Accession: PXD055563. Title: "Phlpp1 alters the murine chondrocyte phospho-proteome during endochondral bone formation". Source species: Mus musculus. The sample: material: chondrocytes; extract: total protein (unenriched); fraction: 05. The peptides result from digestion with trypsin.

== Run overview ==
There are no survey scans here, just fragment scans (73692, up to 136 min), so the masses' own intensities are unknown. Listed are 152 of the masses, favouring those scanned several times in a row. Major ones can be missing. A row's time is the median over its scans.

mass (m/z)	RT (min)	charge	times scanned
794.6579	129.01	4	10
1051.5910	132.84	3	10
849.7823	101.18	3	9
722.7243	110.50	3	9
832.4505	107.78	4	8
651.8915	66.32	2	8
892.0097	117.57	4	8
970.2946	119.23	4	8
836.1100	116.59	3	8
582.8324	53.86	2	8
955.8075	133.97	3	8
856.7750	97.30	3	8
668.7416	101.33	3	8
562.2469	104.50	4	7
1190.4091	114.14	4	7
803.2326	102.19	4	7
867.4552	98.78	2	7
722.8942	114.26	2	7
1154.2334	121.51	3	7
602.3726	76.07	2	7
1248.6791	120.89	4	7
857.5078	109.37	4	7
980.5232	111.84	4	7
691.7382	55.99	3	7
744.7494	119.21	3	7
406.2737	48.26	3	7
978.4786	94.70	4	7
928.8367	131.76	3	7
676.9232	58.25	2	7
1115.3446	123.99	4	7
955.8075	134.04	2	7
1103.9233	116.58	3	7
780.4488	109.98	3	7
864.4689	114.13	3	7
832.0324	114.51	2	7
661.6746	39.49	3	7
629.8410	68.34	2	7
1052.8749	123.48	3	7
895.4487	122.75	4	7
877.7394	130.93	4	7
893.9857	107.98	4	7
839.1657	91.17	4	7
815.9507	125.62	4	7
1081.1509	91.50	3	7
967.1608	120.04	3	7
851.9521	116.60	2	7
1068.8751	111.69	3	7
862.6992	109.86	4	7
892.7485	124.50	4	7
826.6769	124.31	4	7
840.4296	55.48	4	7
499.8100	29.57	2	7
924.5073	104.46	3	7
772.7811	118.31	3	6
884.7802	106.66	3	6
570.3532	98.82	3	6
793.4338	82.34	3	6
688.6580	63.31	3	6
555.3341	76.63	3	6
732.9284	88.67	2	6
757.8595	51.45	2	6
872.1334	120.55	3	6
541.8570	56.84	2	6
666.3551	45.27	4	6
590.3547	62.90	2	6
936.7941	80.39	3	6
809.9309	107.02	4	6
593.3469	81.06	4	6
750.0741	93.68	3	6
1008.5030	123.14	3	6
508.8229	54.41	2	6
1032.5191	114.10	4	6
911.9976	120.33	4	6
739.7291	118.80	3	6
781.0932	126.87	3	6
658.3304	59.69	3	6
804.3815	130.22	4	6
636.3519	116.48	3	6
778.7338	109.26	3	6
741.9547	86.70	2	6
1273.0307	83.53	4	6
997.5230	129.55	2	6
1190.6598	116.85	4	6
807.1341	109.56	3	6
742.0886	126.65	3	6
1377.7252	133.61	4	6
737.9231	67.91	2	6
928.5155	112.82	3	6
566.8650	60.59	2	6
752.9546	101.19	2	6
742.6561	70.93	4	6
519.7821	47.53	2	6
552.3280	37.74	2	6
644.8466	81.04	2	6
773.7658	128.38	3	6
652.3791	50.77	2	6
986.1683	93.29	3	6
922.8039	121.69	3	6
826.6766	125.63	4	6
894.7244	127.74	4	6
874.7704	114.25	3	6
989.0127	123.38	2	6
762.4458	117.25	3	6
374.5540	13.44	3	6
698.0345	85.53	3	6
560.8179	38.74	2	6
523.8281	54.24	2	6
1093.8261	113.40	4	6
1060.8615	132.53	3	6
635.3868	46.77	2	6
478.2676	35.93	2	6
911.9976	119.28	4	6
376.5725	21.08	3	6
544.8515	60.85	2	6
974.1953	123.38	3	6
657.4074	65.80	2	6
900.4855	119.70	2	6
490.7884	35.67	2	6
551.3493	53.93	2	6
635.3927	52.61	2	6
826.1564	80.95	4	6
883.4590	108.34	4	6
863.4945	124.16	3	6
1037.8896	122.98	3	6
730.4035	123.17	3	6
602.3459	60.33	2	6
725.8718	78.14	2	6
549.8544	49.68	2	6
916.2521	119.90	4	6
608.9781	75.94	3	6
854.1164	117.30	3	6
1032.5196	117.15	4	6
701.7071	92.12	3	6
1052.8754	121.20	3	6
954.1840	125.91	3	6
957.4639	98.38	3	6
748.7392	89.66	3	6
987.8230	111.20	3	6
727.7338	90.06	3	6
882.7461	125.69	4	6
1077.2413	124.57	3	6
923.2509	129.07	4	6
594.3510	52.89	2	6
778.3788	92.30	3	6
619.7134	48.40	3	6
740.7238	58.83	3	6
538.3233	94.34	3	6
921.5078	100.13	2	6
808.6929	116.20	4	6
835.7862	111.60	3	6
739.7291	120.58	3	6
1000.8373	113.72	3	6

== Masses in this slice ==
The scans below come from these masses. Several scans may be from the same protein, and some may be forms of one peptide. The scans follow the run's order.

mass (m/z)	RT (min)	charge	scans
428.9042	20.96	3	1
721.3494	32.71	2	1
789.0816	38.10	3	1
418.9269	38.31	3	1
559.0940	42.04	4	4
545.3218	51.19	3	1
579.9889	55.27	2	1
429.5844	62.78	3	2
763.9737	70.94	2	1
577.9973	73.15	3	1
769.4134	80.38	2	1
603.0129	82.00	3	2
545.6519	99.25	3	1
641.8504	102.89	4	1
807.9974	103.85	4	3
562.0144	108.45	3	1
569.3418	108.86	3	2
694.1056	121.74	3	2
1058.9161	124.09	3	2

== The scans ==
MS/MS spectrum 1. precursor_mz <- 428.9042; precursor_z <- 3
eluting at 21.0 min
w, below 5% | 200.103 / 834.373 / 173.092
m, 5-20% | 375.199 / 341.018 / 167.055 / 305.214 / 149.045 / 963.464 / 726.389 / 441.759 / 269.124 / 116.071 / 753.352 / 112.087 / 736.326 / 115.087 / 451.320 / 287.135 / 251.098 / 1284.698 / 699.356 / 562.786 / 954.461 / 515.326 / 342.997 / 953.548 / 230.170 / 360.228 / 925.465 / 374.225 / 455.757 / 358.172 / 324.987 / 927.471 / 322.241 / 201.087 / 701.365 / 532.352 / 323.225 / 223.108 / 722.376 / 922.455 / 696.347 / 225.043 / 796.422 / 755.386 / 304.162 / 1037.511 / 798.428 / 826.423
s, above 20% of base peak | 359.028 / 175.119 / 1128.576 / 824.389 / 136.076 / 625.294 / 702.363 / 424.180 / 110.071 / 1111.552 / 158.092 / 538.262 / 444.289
Match: [TMTpro]-RAQSYAER [almost certain, 99%]
Protein: Phosphoribosyl pyrophosphate synthase-associated protein 1 (Prpsap1, Q9D0M1)
Fragment annotation:
175.119 → y1 +R
304.162 → y2 +E
375.199 → y3 +A
538.262 → y4 +Y
625.294 → y5 +S
753.352 → y6 +Q
824.389 → y7 +A
532.352 → b2 +[TMTpro]-RA
374.225 → b4++ +QS
455.757 → b5++ +Y
158.092 → y1-NH3
287.135 → y2-NH3
358.172 → y3-NH3
736.326 → y6-NH3
515.326 → b2-NH3
1284.698 → prec
112.087 → imm R-NH3
136.076 → imm Y
305.214 → intact tag

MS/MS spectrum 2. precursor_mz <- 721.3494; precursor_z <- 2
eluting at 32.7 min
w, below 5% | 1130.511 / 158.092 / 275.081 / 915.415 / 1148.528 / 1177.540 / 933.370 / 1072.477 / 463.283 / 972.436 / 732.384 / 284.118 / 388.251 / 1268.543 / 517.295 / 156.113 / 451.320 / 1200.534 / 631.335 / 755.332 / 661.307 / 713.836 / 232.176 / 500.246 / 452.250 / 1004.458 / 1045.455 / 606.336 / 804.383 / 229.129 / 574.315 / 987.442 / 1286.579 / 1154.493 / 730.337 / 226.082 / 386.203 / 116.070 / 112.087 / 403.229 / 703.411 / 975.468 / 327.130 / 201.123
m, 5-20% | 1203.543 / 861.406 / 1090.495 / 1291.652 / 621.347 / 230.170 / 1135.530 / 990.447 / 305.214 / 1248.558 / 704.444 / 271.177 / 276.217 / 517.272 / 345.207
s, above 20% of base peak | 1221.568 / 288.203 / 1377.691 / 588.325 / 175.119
Match: [TMTpro]-M[Oxidation]EGGTENDLR [almost certain, 99%]
Protein: Serrate RNA effector molecule homolog (Srrt, Q99MR6)
Fragment annotation:
175.119 → y1 +R
288.203 → y2 +L
403.229 → y3 +D
517.272 → y4 +N
804.383 → y7 +GTE
861.406 → y8 +G
990.447 → y9 +E
452.250 → b1 +[TMTpro]-M[Oxidation]
1154.493 → b8
158.092 → y1-NH3
271.177 → y2-NH3
386.203 → y3-NH3
500.246 → y4-NH3
730.337 → y6-NH3
972.436 → y9-H2O
517.295 → b2-CH4SO
574.315 → b3-CH4SO
631.335 → b4-CH4SO
732.384 → b5-CH4SO
975.468 → b7-CH4SO
1090.495 → b8-CH4SO
112.087 → imm R-NH3
305.214 → intact tag

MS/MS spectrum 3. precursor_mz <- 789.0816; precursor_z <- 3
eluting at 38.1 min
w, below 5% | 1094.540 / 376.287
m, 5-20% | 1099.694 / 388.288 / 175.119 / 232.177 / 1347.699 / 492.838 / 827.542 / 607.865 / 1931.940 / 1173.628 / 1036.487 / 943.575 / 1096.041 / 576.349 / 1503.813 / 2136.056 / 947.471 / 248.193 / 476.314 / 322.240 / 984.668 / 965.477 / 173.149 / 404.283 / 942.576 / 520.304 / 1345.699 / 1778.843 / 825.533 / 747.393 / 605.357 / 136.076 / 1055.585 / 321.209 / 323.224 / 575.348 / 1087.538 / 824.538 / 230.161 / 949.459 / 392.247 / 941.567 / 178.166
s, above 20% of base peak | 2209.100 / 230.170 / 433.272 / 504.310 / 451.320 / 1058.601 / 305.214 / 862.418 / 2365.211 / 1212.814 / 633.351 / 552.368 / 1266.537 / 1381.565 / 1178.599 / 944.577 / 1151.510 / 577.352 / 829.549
Match: [TMTpro]-QAENDSSN[Deamidated]DDK[TMTpro]TK[TMTpro] [almost certain, 99%]
Protein: Serrate RNA effector molecule homolog (Srrt, Q99MR6)
Fragment annotation:
451.320 → y1 +K[TMTpro]
552.368 → y2 +T
984.668 → y3 +K[TMTpro]
492.838 → y3++
1099.694 → y4 +D
607.865 → y5++ +D
1503.813 → y8 +SSN[Deamidated]
433.272 → b1 +[TMTpro]-Q
504.310 → b2 +A
633.351 → b3 +E
747.393 → b4 +N
862.418 → b5 +D
949.459 → b6 +S
1036.487 → b7 +S
1151.510 → b8 +N[Deamidated]
1266.537 → b9 +D
1381.565 → b10 +D
476.314 → a2
605.357 → a3
305.214 → intact tag

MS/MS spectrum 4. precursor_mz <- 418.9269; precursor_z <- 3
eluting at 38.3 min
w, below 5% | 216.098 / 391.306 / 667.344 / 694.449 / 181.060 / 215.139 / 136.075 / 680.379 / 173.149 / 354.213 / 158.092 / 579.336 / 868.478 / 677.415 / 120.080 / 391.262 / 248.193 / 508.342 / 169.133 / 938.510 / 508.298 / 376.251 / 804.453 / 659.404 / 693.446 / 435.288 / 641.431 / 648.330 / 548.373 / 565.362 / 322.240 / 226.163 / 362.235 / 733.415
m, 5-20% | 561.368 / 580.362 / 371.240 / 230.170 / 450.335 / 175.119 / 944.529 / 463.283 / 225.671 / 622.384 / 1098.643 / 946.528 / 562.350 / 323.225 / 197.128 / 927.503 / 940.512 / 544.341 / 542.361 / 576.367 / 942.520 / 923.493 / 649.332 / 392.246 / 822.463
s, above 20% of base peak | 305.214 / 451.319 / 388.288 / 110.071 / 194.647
Match: [TMTpro]-GTVQGGK[TMTpro] [highly likely, 95%]
Protein: Cadherin-3 (Cdh3, P10287)
Fragment annotation:
451.319 → y1 +K[TMTpro]
226.163 → y1++
508.342 → y2 +G
565.362 → y3 +G
362.235 → b1 +[TMTpro]-G
463.283 → b2 +T
562.350 → b3 +V
804.453 → b6 +QGG
544.341 → b3-H2O
435.288 → a2
305.214 → intact tag

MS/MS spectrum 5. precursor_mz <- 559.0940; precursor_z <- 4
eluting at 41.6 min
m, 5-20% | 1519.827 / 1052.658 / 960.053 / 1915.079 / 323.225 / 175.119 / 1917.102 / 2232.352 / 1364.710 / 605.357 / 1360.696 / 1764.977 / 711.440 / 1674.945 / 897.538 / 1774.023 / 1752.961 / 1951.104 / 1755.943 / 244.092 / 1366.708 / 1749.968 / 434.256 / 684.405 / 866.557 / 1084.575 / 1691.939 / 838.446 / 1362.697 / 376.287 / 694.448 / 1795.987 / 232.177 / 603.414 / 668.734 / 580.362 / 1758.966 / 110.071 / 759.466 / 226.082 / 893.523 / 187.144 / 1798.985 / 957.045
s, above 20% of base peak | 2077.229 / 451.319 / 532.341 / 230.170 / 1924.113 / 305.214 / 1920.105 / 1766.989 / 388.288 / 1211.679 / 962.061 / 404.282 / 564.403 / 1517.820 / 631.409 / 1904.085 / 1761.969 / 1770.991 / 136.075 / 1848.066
Match: [TMTpro]-EK[TMTpro]PK[TMTpro]EEEK[TMTpro] [highly likely, 90%]
Protein: Serrate RNA effector molecule homolog (Srrt, Q99MR6)
Fragment annotation:
451.319 → y1 +K[TMTpro]
580.362 → y2 +E
838.446 → y4 +EE
684.405 → y6++ +PK[TMTpro]
434.256 → b1 +[TMTpro]-E
866.557 → b2 +K[TMTpro]
305.214 → intact tag

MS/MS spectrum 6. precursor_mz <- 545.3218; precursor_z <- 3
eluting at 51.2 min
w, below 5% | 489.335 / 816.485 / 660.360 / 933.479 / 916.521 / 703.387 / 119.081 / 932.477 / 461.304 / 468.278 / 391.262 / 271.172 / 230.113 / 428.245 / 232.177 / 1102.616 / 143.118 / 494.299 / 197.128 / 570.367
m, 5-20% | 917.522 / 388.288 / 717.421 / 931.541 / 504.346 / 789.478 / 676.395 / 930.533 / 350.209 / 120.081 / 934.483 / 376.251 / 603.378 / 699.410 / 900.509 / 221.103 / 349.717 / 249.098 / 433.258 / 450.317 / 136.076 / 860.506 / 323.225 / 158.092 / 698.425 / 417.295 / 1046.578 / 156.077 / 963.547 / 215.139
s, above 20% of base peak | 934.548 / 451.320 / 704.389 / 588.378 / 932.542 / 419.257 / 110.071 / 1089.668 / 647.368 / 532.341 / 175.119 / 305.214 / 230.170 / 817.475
Match: [TMTpro]-NIN[Deamidated]GITQHK[TMTpro] [almost certain, 99%]
Protein: Serrate RNA effector molecule homolog (Srrt, Q99MR6)
Fragment annotation:
451.320 → y1 +K[TMTpro]
588.378 → y2 +H
494.299 → y6++
1102.616 → y7 +N[Deamidated]
419.257 → b1 +[TMTpro]-N
532.341 → b2 +I
647.368 → b3 +N[Deamidated]
704.389 → b4 +G
817.475 → b5 +I
1046.578 → b7 +TQ
570.367 → y2-H2O
698.425 → y3-H2O
699.410 → y3-NH3
350.209 → y3-NH3++
900.509 → b6-H2O
391.262 → a1
504.346 → a2
676.395 → a4
789.478 → a5
197.128 → int IT-H2O
215.139 → int IT
230.113 → int TQ
110.071 → imm H
305.214 → intact tag

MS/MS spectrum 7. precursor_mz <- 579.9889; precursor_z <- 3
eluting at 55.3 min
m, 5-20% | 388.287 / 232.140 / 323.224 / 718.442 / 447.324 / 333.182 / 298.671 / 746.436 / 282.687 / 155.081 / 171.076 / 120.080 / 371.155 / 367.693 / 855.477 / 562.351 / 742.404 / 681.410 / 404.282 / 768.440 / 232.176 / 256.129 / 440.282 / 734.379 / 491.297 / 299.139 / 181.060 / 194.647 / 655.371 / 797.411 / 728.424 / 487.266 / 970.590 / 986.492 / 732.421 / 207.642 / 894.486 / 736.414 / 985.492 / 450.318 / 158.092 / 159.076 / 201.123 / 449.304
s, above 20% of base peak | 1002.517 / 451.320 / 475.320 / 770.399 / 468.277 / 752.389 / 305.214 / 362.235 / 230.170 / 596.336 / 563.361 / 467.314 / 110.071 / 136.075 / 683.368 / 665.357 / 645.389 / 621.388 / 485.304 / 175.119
Match: [TMTpro]-YQSSLSSTEK[TMTpro] [almost certain, 99%]
Protein: Endoplasmic reticulum aminopeptidase 1 (Erap1, Q9EQH2)
Fragment annotation:
451.320 → y1 +K[TMTpro]
681.410 → y3 +TE
768.440 → y4 +S
855.477 → y5 +S
468.277 → b1 +[TMTpro]-Y
596.336 → b2 +Q
683.368 → b3 +S
770.399 → b4 +S
562.351 → y2-H2O
665.357 → b3-H2O
752.389 → b4-H2O
440.282 → a1
655.371 → a3
742.404 → a4
136.075 → imm Y
305.214 → intact tag

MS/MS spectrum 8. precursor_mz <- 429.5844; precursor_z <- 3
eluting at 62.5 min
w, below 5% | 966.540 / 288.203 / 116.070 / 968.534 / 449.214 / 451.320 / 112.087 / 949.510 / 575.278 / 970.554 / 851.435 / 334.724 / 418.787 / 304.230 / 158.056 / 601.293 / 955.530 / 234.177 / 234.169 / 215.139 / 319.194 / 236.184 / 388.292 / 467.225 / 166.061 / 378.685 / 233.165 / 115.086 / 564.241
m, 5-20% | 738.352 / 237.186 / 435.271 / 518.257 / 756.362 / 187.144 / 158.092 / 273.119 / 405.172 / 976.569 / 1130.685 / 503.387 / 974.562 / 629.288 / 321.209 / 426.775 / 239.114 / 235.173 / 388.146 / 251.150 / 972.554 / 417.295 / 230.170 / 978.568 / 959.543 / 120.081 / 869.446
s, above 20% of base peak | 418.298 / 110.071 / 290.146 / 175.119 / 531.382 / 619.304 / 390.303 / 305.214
Match: [TMTpro]-LIHTLDDR [almost certain, 99%]
Protein: Serrate RNA effector molecule homolog (Srrt, Q99MR6)
Fragment annotation:
175.119 → y1 +R
290.146 → y2 +D
405.172 → y3 +D
518.257 → y4 +L
619.304 → y5 +T
756.362 → y6 +H
378.685 → y6++
869.446 → y7 +I
418.298 → b1 +[TMTpro]-L
531.382 → b2 +I
334.724 → b3++ +H
158.092 → y1-NH3
273.119 → y2-NH3
388.146 → y3-NH3
601.293 → y5-H2O
738.352 → y6-H2O
851.435 → y7-H2O
390.303 → a1
503.387 → a2
187.144 → int TL-CO
215.139 → int TL
239.114 → int HT
251.150 → int IH
467.225 → int HTLD
110.071 → imm H
112.087 → imm R-NH3
305.214 → intact tag

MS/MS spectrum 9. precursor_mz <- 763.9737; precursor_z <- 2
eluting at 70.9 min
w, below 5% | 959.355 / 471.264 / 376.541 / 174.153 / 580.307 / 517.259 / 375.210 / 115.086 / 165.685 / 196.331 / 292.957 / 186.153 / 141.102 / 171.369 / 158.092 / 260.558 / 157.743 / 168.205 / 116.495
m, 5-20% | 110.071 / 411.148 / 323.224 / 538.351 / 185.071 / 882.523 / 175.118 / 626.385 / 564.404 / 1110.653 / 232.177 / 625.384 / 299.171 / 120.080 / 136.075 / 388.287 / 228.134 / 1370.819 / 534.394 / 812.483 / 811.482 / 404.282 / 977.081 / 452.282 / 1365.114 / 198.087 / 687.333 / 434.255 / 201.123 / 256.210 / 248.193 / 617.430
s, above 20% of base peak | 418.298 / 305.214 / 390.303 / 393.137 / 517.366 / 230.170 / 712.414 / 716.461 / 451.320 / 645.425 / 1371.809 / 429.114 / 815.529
Match: [TMTpro]-IVQAVSSSK[TMTpro] [almost certain, 99%]
Protein: Histone H1.1 (H1-1, P43275)
Fragment annotation:
451.320 → y1 +K[TMTpro]
538.351 → y2 +S
625.384 → y3 +S
712.414 → y4 +S
811.482 → y5 +V
882.523 → y6 +A
418.298 → b1 +[TMTpro]-I
517.366 → b2 +V
645.425 → b3 +Q
716.461 → b4 +A
815.529 → b5 +V
390.303 → a1
617.430 → a3
228.134 → int VQ
299.171 → int VQA
305.214 → intact tag
812.483 → y5 13C

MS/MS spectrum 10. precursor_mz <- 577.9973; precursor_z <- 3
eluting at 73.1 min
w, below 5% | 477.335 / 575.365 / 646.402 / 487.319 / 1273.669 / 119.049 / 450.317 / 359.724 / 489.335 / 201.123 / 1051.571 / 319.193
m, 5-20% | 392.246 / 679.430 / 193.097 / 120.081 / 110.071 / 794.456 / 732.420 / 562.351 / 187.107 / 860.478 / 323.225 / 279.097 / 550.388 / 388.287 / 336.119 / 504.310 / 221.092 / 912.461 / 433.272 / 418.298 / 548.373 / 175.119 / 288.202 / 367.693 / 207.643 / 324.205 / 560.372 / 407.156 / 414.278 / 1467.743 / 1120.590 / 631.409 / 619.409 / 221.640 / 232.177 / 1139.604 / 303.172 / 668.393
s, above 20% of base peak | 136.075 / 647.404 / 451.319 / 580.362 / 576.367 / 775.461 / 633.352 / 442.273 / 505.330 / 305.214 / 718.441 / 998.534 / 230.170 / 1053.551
Match: [TMTpro]-SLAAAGYDVEK[TMTpro] [almost certain, 99%]
Protein: Histone H1.1 (H1-1, P43275)
Fragment annotation:
451.319 → y1 +K[TMTpro]
580.362 → y2 +E
679.430 → y3 +V
794.456 → y4 +D
392.246 → b1 +[TMTpro]-S
505.330 → b2 +L
576.367 → b3 +A
647.404 → b4 +A
718.441 → b5 +A
775.461 → b6 +G
1053.551 → b8 +YD
562.351 → y2-H2O
487.319 → b2-H2O
477.335 → a2
548.373 → a3
619.409 → a4
193.097 → int GY-CO
221.092 → int GY
279.097 → int YD
336.119 → int GYD
407.156 → int AGYD
136.075 → imm Y
305.214 → intact tag

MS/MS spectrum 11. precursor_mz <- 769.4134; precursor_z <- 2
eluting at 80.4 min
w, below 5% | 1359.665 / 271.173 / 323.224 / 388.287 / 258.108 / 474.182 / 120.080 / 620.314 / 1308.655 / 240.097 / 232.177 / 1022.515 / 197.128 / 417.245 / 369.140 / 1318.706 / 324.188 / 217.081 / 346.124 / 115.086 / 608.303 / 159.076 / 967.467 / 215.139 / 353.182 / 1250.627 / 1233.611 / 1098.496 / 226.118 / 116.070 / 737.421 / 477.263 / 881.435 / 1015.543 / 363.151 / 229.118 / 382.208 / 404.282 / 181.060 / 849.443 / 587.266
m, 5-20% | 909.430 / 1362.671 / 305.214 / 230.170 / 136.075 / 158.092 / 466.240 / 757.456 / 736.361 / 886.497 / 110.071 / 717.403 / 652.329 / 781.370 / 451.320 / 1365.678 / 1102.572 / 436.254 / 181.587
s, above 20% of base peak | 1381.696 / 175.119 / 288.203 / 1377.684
Match: [TMTpro]-MSEEQLVELR [almost certain, 99%]
Protein: Spermatogenesis-associated serine-rich protein 2 (Spats2, Q8K1N4)
Fragment annotation:
175.119 → y1 +R
288.203 → y2 +L
417.245 → y3 +E
757.456 → y6 +QLV
886.497 → y7 +E
1015.543 → y8 +E
1102.572 → y9 +S
436.254 → b1 +[TMTpro]-M
652.329 → b3 +SE
781.370 → b4 +E
909.430 → b5 +Q
1022.515 → b6 +L
1250.627 → b8 +VE
158.092 → y1-NH3
271.173 → y2-NH3
881.435 → a5
346.124 → int SEE
474.182 → int SEEQ
305.214 → intact tag
Apparently also in the isolation window: [TMTpro]-DGMQLYQNYMHPYQGR (3+), giving b2 477.263, b3 608.303, y5 620.314, b4 736.361, b5 849.443

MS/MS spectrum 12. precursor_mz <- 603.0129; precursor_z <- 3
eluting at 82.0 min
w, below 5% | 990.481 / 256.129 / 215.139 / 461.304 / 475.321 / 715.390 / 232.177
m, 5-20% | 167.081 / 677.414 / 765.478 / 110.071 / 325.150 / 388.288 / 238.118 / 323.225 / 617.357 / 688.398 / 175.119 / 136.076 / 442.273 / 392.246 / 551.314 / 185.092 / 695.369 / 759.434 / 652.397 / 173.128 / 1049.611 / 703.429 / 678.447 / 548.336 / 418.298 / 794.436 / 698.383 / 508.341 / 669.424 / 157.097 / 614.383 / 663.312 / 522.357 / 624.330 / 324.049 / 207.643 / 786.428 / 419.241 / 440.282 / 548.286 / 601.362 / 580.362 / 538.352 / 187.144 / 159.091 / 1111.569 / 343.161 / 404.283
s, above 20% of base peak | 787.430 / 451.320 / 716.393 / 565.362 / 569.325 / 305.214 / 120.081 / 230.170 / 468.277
Match: [TMTpro]-YTFAPSASLNK[TMTpro] [almost certain, 99%]
Protein: PDZ and LIM domain protein 7 (Pdlim7, Q3TJD7)
Fragment annotation:
451.320 → y1 +K[TMTpro]
565.362 → y2 +N
678.447 → y3 +L
765.478 → y4 +S
468.277 → b1 +[TMTpro]-Y
569.325 → b2 +T
716.393 → b3 +F
787.430 → b4 +A
548.336 → y2-NH3
551.314 → b2-H2O
698.383 → b3-H2O
1111.569 → b8-H2O
440.282 → a1
688.398 → a3
759.434 → a4
157.097 → int PS-CO
167.081 → int PS-H2O
185.092 → int PS
238.118 → int APS-H2O
256.129 → int APS
343.161 → int PSAS
120.081 → imm F
136.076 → imm Y
305.214 → intact tag

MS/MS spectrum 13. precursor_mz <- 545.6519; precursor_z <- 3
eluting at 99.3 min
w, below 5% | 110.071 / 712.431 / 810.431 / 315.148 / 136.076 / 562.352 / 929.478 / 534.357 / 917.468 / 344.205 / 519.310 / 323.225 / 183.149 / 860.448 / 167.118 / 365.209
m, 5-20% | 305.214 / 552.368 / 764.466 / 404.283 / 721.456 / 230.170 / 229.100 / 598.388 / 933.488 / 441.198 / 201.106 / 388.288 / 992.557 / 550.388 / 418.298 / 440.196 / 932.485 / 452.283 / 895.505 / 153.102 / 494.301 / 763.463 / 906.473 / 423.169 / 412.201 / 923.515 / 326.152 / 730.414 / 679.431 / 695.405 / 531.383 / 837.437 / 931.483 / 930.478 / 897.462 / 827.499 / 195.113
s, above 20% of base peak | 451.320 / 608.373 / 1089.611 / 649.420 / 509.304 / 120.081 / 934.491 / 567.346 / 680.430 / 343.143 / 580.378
Match: [TMTpro]-FGVLSDNFK[TMTpro] [almost certain, 99%]
Protein: Amidophosphoribosyltransferase (Ppat, Q8CIH9)
Fragment annotation:
451.320 → y1 +K[TMTpro]
598.388 → y2 +F
712.431 → y3 +N
452.283 → b1 +[TMTpro]-F
509.304 → b2 +G
608.373 → b3 +V
721.456 → b4 +L
923.515 → b6 +SD
695.405 → y3-NH3
810.431 → y4-NH3
897.462 → y5-NH3
580.378 → a3
120.081 → imm F
305.214 → intact tag

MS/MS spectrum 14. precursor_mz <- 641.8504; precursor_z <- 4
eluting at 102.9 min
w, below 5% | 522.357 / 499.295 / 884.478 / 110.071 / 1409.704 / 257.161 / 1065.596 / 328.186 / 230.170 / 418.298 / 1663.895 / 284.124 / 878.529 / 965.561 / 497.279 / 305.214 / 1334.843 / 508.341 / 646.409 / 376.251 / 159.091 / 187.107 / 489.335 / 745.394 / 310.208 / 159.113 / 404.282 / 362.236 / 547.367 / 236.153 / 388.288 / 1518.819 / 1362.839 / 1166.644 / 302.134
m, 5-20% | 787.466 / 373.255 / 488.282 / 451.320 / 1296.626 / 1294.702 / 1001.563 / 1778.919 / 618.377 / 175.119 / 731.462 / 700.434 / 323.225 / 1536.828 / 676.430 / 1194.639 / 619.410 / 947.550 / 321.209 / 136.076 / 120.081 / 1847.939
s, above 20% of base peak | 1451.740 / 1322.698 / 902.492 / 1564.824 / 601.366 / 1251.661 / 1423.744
Match: unassigned
Seems to contain ions of: [TMTpro]-AIELFSVGQGPAK[TMTpro] (3+), giving y1 451.320, b2 489.335, y2 522.357, b3 618.377, y3 619.410, y4 676.430, b4 731.462, b5 878.529, b6 965.561

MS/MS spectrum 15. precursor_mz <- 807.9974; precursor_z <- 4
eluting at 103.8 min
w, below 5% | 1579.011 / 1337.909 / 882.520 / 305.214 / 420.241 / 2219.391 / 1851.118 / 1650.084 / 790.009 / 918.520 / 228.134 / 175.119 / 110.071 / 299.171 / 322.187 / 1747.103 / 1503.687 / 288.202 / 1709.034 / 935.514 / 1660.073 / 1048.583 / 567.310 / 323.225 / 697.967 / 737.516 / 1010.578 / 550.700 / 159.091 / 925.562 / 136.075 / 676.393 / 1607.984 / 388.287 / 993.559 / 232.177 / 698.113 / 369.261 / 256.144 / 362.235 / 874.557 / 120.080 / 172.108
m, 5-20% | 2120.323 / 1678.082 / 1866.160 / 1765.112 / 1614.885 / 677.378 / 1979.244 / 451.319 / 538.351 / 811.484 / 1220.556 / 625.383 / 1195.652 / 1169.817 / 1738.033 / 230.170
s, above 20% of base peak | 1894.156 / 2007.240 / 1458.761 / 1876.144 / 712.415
Against scan 9, this peptide measures about 1702.03 Da heavier. Shared peaks include scan 9's y1, y2, y3, y4, y5 and y6. Shifted by that mass: scan 9's b1 to 2120.323 (b12 here), b2 to 2219.391 (b13 here).
Match: [TMTpro]-K[TMTpro]K[TMTpro]PAGPSVSELIVQAVSSSK[TMTpro] [almost certain, 99%]
Protein: Histone H1.1 (H1-1, P43275)
Fragment annotation:
451.319 → y1 +K[TMTpro]
538.351 → y2 +S
625.383 → y3 +S
712.415 → y4 +S
811.484 → y5 +V
882.520 → y6 +A
1010.578 → y7 +Q
737.516 → b1 +[TMTpro]-K[TMTpro]
369.261 → b1++
1169.817 → b2 +K[TMTpro]
1337.909 → b4 +PA
697.967 → b5++ +G
1579.011 → b7 +PS
790.009 → b7++
1678.082 → b8 +V
1765.112 → b9 +S
1894.156 → b10 +E
2007.240 → b11 +L
2120.323 → b12 +I
2219.391 → b13 +V
993.559 → y7-NH3
1660.073 → b8-H2O
1747.103 → b9-H2O
1876.144 → b10-H2O
1650.084 → a8
1866.160 → a10
1979.244 → a11
228.134 → int VQ
299.171 → int VQA
305.214 → intact tag

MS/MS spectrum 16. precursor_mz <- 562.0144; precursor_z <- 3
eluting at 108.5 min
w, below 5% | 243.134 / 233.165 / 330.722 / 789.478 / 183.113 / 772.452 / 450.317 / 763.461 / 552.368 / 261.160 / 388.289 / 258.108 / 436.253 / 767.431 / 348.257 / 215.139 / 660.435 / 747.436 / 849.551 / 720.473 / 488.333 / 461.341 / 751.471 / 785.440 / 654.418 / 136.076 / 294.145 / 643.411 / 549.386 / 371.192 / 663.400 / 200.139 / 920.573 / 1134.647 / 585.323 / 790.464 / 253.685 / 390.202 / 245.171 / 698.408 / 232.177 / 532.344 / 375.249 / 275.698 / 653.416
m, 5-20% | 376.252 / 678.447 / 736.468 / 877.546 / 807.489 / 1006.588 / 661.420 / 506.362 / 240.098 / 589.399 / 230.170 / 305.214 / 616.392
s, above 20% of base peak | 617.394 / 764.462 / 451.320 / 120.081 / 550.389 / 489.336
Match: [TMTpro]-ALQFLEQVK[TMTpro] [almost certain, 99%]
Protein: T-complex protein 1 subunit zeta (Cct6a, P80317)
Fragment annotation:
451.320 → y1 +K[TMTpro]
550.389 → y2 +V
275.698 → y2++
678.447 → y3 +Q
807.489 → y4 +E
920.573 → y5 +L
376.252 → b1 +[TMTpro]-A
489.336 → b2 +L
617.394 → b3 +Q
764.462 → b4 +F
877.546 → b5 +L
1006.588 → b6 +E
1134.647 → b7 +Q
660.435 → y3-H2O
661.420 → y3-NH3
789.478 → y4-H2O
790.464 → y4-NH3
747.436 → b4-NH3
348.257 → a1
461.341 → a2
589.399 → a3
736.468 → a4
849.551 → a5
215.139 → int LE-CO
233.165 → int FL-CO
240.098 → int EQ-H2O
243.134 → int LE
258.108 → int EQ
261.160 → int FL
371.192 → int LEQ
390.202 → int FLE
120.081 → imm F
305.214 → intact tag

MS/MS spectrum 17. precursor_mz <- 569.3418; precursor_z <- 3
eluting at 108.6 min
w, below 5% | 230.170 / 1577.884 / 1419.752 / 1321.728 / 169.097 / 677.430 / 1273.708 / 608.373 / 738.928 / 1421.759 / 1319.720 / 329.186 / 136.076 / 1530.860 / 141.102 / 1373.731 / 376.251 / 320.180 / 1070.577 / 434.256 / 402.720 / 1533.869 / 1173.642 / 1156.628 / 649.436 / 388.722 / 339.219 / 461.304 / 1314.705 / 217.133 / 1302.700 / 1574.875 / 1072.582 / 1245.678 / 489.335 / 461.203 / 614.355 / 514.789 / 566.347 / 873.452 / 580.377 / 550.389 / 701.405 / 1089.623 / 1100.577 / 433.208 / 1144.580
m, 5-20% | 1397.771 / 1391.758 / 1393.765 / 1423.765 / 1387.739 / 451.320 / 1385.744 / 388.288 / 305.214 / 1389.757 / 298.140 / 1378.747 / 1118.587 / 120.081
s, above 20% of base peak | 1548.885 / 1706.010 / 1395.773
Match: [TMTpro]-ALQFLEQVK[TMTpro] plus a sodium ion in place of a proton (+21.982 Da), site not determined [about even, 40%]
Protein: T-complex protein 1 subunit zeta (Cct6a, P80317), if the peptide is right
Fragment annotation:
451.320 → y1 +K[TMTpro]
550.389 → y2 +V
1089.623 → y6
376.251 → b1 +[TMTpro]-A
489.335 → b2 +L
1156.628 → b7
1706.010 → prec
120.081 → imm F
305.214 → intact tag

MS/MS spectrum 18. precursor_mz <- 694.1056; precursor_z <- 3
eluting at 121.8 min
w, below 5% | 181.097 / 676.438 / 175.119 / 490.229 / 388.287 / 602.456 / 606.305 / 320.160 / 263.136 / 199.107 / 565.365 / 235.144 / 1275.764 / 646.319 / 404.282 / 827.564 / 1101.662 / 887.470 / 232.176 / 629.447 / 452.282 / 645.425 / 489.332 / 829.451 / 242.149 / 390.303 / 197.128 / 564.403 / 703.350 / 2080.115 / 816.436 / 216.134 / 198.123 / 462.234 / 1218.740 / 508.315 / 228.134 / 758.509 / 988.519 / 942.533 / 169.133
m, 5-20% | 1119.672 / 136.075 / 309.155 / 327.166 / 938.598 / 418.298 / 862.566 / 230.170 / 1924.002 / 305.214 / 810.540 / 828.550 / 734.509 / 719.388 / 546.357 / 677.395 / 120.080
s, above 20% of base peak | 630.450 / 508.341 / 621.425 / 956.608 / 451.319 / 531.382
Match: [TMTpro]-LLVPTQYVGAIIGK[TMTpro] [almost certain, 99%]
Protein: Insulin-like growth factor 2 mRNA-binding protein 1 (Igf2bp1, O88477)
Fragment annotation:
451.319 → y1 +K[TMTpro]
508.341 → y2 +G
621.425 → y3 +I
734.509 → y4 +I
862.566 → y6 +GA
418.298 → b1 +[TMTpro]-L
531.382 → b2 +L
630.450 → b3 +V
828.550 → b5 +PT
956.608 → b6 +Q
1119.672 → b7 +Y
1218.740 → b8 +V
1275.764 → b9 +G
810.540 → b5-H2O
938.598 → b6-H2O
1101.662 → b7-H2O
390.303 → a1
602.456 → a3
169.133 → int VP-CO
181.097 → int PT-H2O
197.128 → int VP
199.107 → int PT
228.134 → int VGA
235.144 → int YV-CO
242.149 → int GAI
263.136 → int YV
309.155 → int PTQ-H2O
320.160 → int YVG
327.166 → int PTQ
490.229 → int PTQY
646.319 → int PTQYVG
136.075 → imm Y
305.214 → intact tag

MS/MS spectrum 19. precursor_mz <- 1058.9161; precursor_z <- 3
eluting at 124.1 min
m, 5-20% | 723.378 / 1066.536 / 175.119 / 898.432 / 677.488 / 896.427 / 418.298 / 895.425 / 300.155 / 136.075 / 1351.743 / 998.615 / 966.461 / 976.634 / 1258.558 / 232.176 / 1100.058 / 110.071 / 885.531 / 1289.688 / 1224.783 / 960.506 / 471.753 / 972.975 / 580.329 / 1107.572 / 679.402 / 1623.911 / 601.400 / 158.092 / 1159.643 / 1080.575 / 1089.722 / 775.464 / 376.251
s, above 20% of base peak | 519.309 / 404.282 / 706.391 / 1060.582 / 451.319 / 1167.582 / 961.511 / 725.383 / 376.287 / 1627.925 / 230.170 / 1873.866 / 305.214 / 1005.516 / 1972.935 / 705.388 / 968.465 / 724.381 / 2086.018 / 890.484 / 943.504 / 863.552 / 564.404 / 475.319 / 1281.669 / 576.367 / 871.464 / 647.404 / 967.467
Match: [TMTpro]-VATAQDDITGDGTTSNVLIIGELLK[TMTpro] and a sodium ion in place of a proton (+21.982 Da), position not fixed by the fragments [highly likely, 90%]
Protein: T-complex protein 1 subunit zeta (Cct6a, P80317)
Fragment annotation:
451.319 → y1 +K[TMTpro]
564.404 → y2 +L
677.488 → y3 +L
863.552 → y5 +GE
976.634 → y6 +I
1089.722 → y7 +I
404.282 → b1 +[TMTpro]-V
475.319 → b2 +A
576.367 → b3 +T
647.404 → b4 +A
775.464 → b5 +Q
890.484 → b6 +D
1005.516 → b7 +D
1873.866 → b16
1972.935 → b17 +V
2086.018 → b18 +L
376.287 → a1
300.155 → int IGE
305.214 → intact tag

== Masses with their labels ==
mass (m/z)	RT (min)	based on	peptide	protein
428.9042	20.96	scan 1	[TMTpro]-RAQSYAER	Prpsap1
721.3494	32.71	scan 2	[TMTpro]-M[Oxidation]EGGTENDLR	Srrt
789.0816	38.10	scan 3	[TMTpro]-QAENDSSN[Deamidated]DDK[TMTpro]TK[TMTpro]	Srrt
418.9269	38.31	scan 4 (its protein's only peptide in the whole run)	[TMTpro]-GTVQGGK[TMTpro]	Cdh3 (rests on one peptide)
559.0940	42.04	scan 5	[TMTpro]-EK[TMTpro]PK[TMTpro]EEEK[TMTpro]	Srrt
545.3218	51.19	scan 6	[TMTpro]-NIN[Deamidated]GITQHK[TMTpro]	Srrt
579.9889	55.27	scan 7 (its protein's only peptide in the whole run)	[TMTpro]-YQSSLSSTEK[TMTpro]	Erap1 (rests on one peptide)
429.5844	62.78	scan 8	[TMTpro]-LIHTLDDR	Srrt
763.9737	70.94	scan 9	[TMTpro]-IVQAVSSSK[TMTpro]	H1-1
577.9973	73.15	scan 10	[TMTpro]-SLAAAGYDVEK[TMTpro]	H1-1
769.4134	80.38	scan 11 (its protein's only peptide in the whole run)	[TMTpro]-MSEEQLVELR	Spats2 (rests on one peptide)
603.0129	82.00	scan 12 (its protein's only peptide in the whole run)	[TMTpro]-YTFAPSASLNK[TMTpro]	Pdlim7 (rests on one peptide)
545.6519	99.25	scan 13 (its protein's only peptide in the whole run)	[TMTpro]-FGVLSDNFK[TMTpro]	Ppat (rests on one peptide)
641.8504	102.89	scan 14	not assigned	-
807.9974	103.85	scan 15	[TMTpro]-K[TMTpro]K[TMTpro]PAGPSVSELIVQAVSSSK[TMTpro]	H1-1
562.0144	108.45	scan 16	[TMTpro]-ALQFLEQVK[TMTpro]	Cct6a
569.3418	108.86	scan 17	[TMTpro]-ALQFLEQVK[TMTpro] plus a sodium ion in place of a proton (+21.982 Da), site not determined (only a guess)	Cct6a, if the peptide is right
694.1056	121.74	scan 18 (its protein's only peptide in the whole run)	[TMTpro]-LLVPTQYVGAIIGK[TMTpro]	Igf2bp1 (rests on one peptide)
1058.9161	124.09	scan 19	[TMTpro]-VATAQDDITGDGTTSNVLIIGELLK[TMTpro] with a sodium ion in place of a proton (+21.982 Da); the site is not settled	Cct6a

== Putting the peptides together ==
- Scans 2, 3, 5, 6 and 8: 5 peptides of Serrate RNA effector molecule homolog (Srrt, Q99MR6). These scans cover residues 257-266, 314-326, 393-400, 505-513 and 526-533 of its 875 residues.
- Scans 9, 10 and 15: 3 peptides of Histone H1.1 (H1-1, P43275). These scans cover residues 35-54 and 67-77 of its 213 residues.
- Scans 16 and 19: 2 peptides of T-complex protein 1 subunit zeta (Cct6a, P80317). These scans cover residues 80-104 and 130-138 of its 531 residues. Scan 17 may belong here too.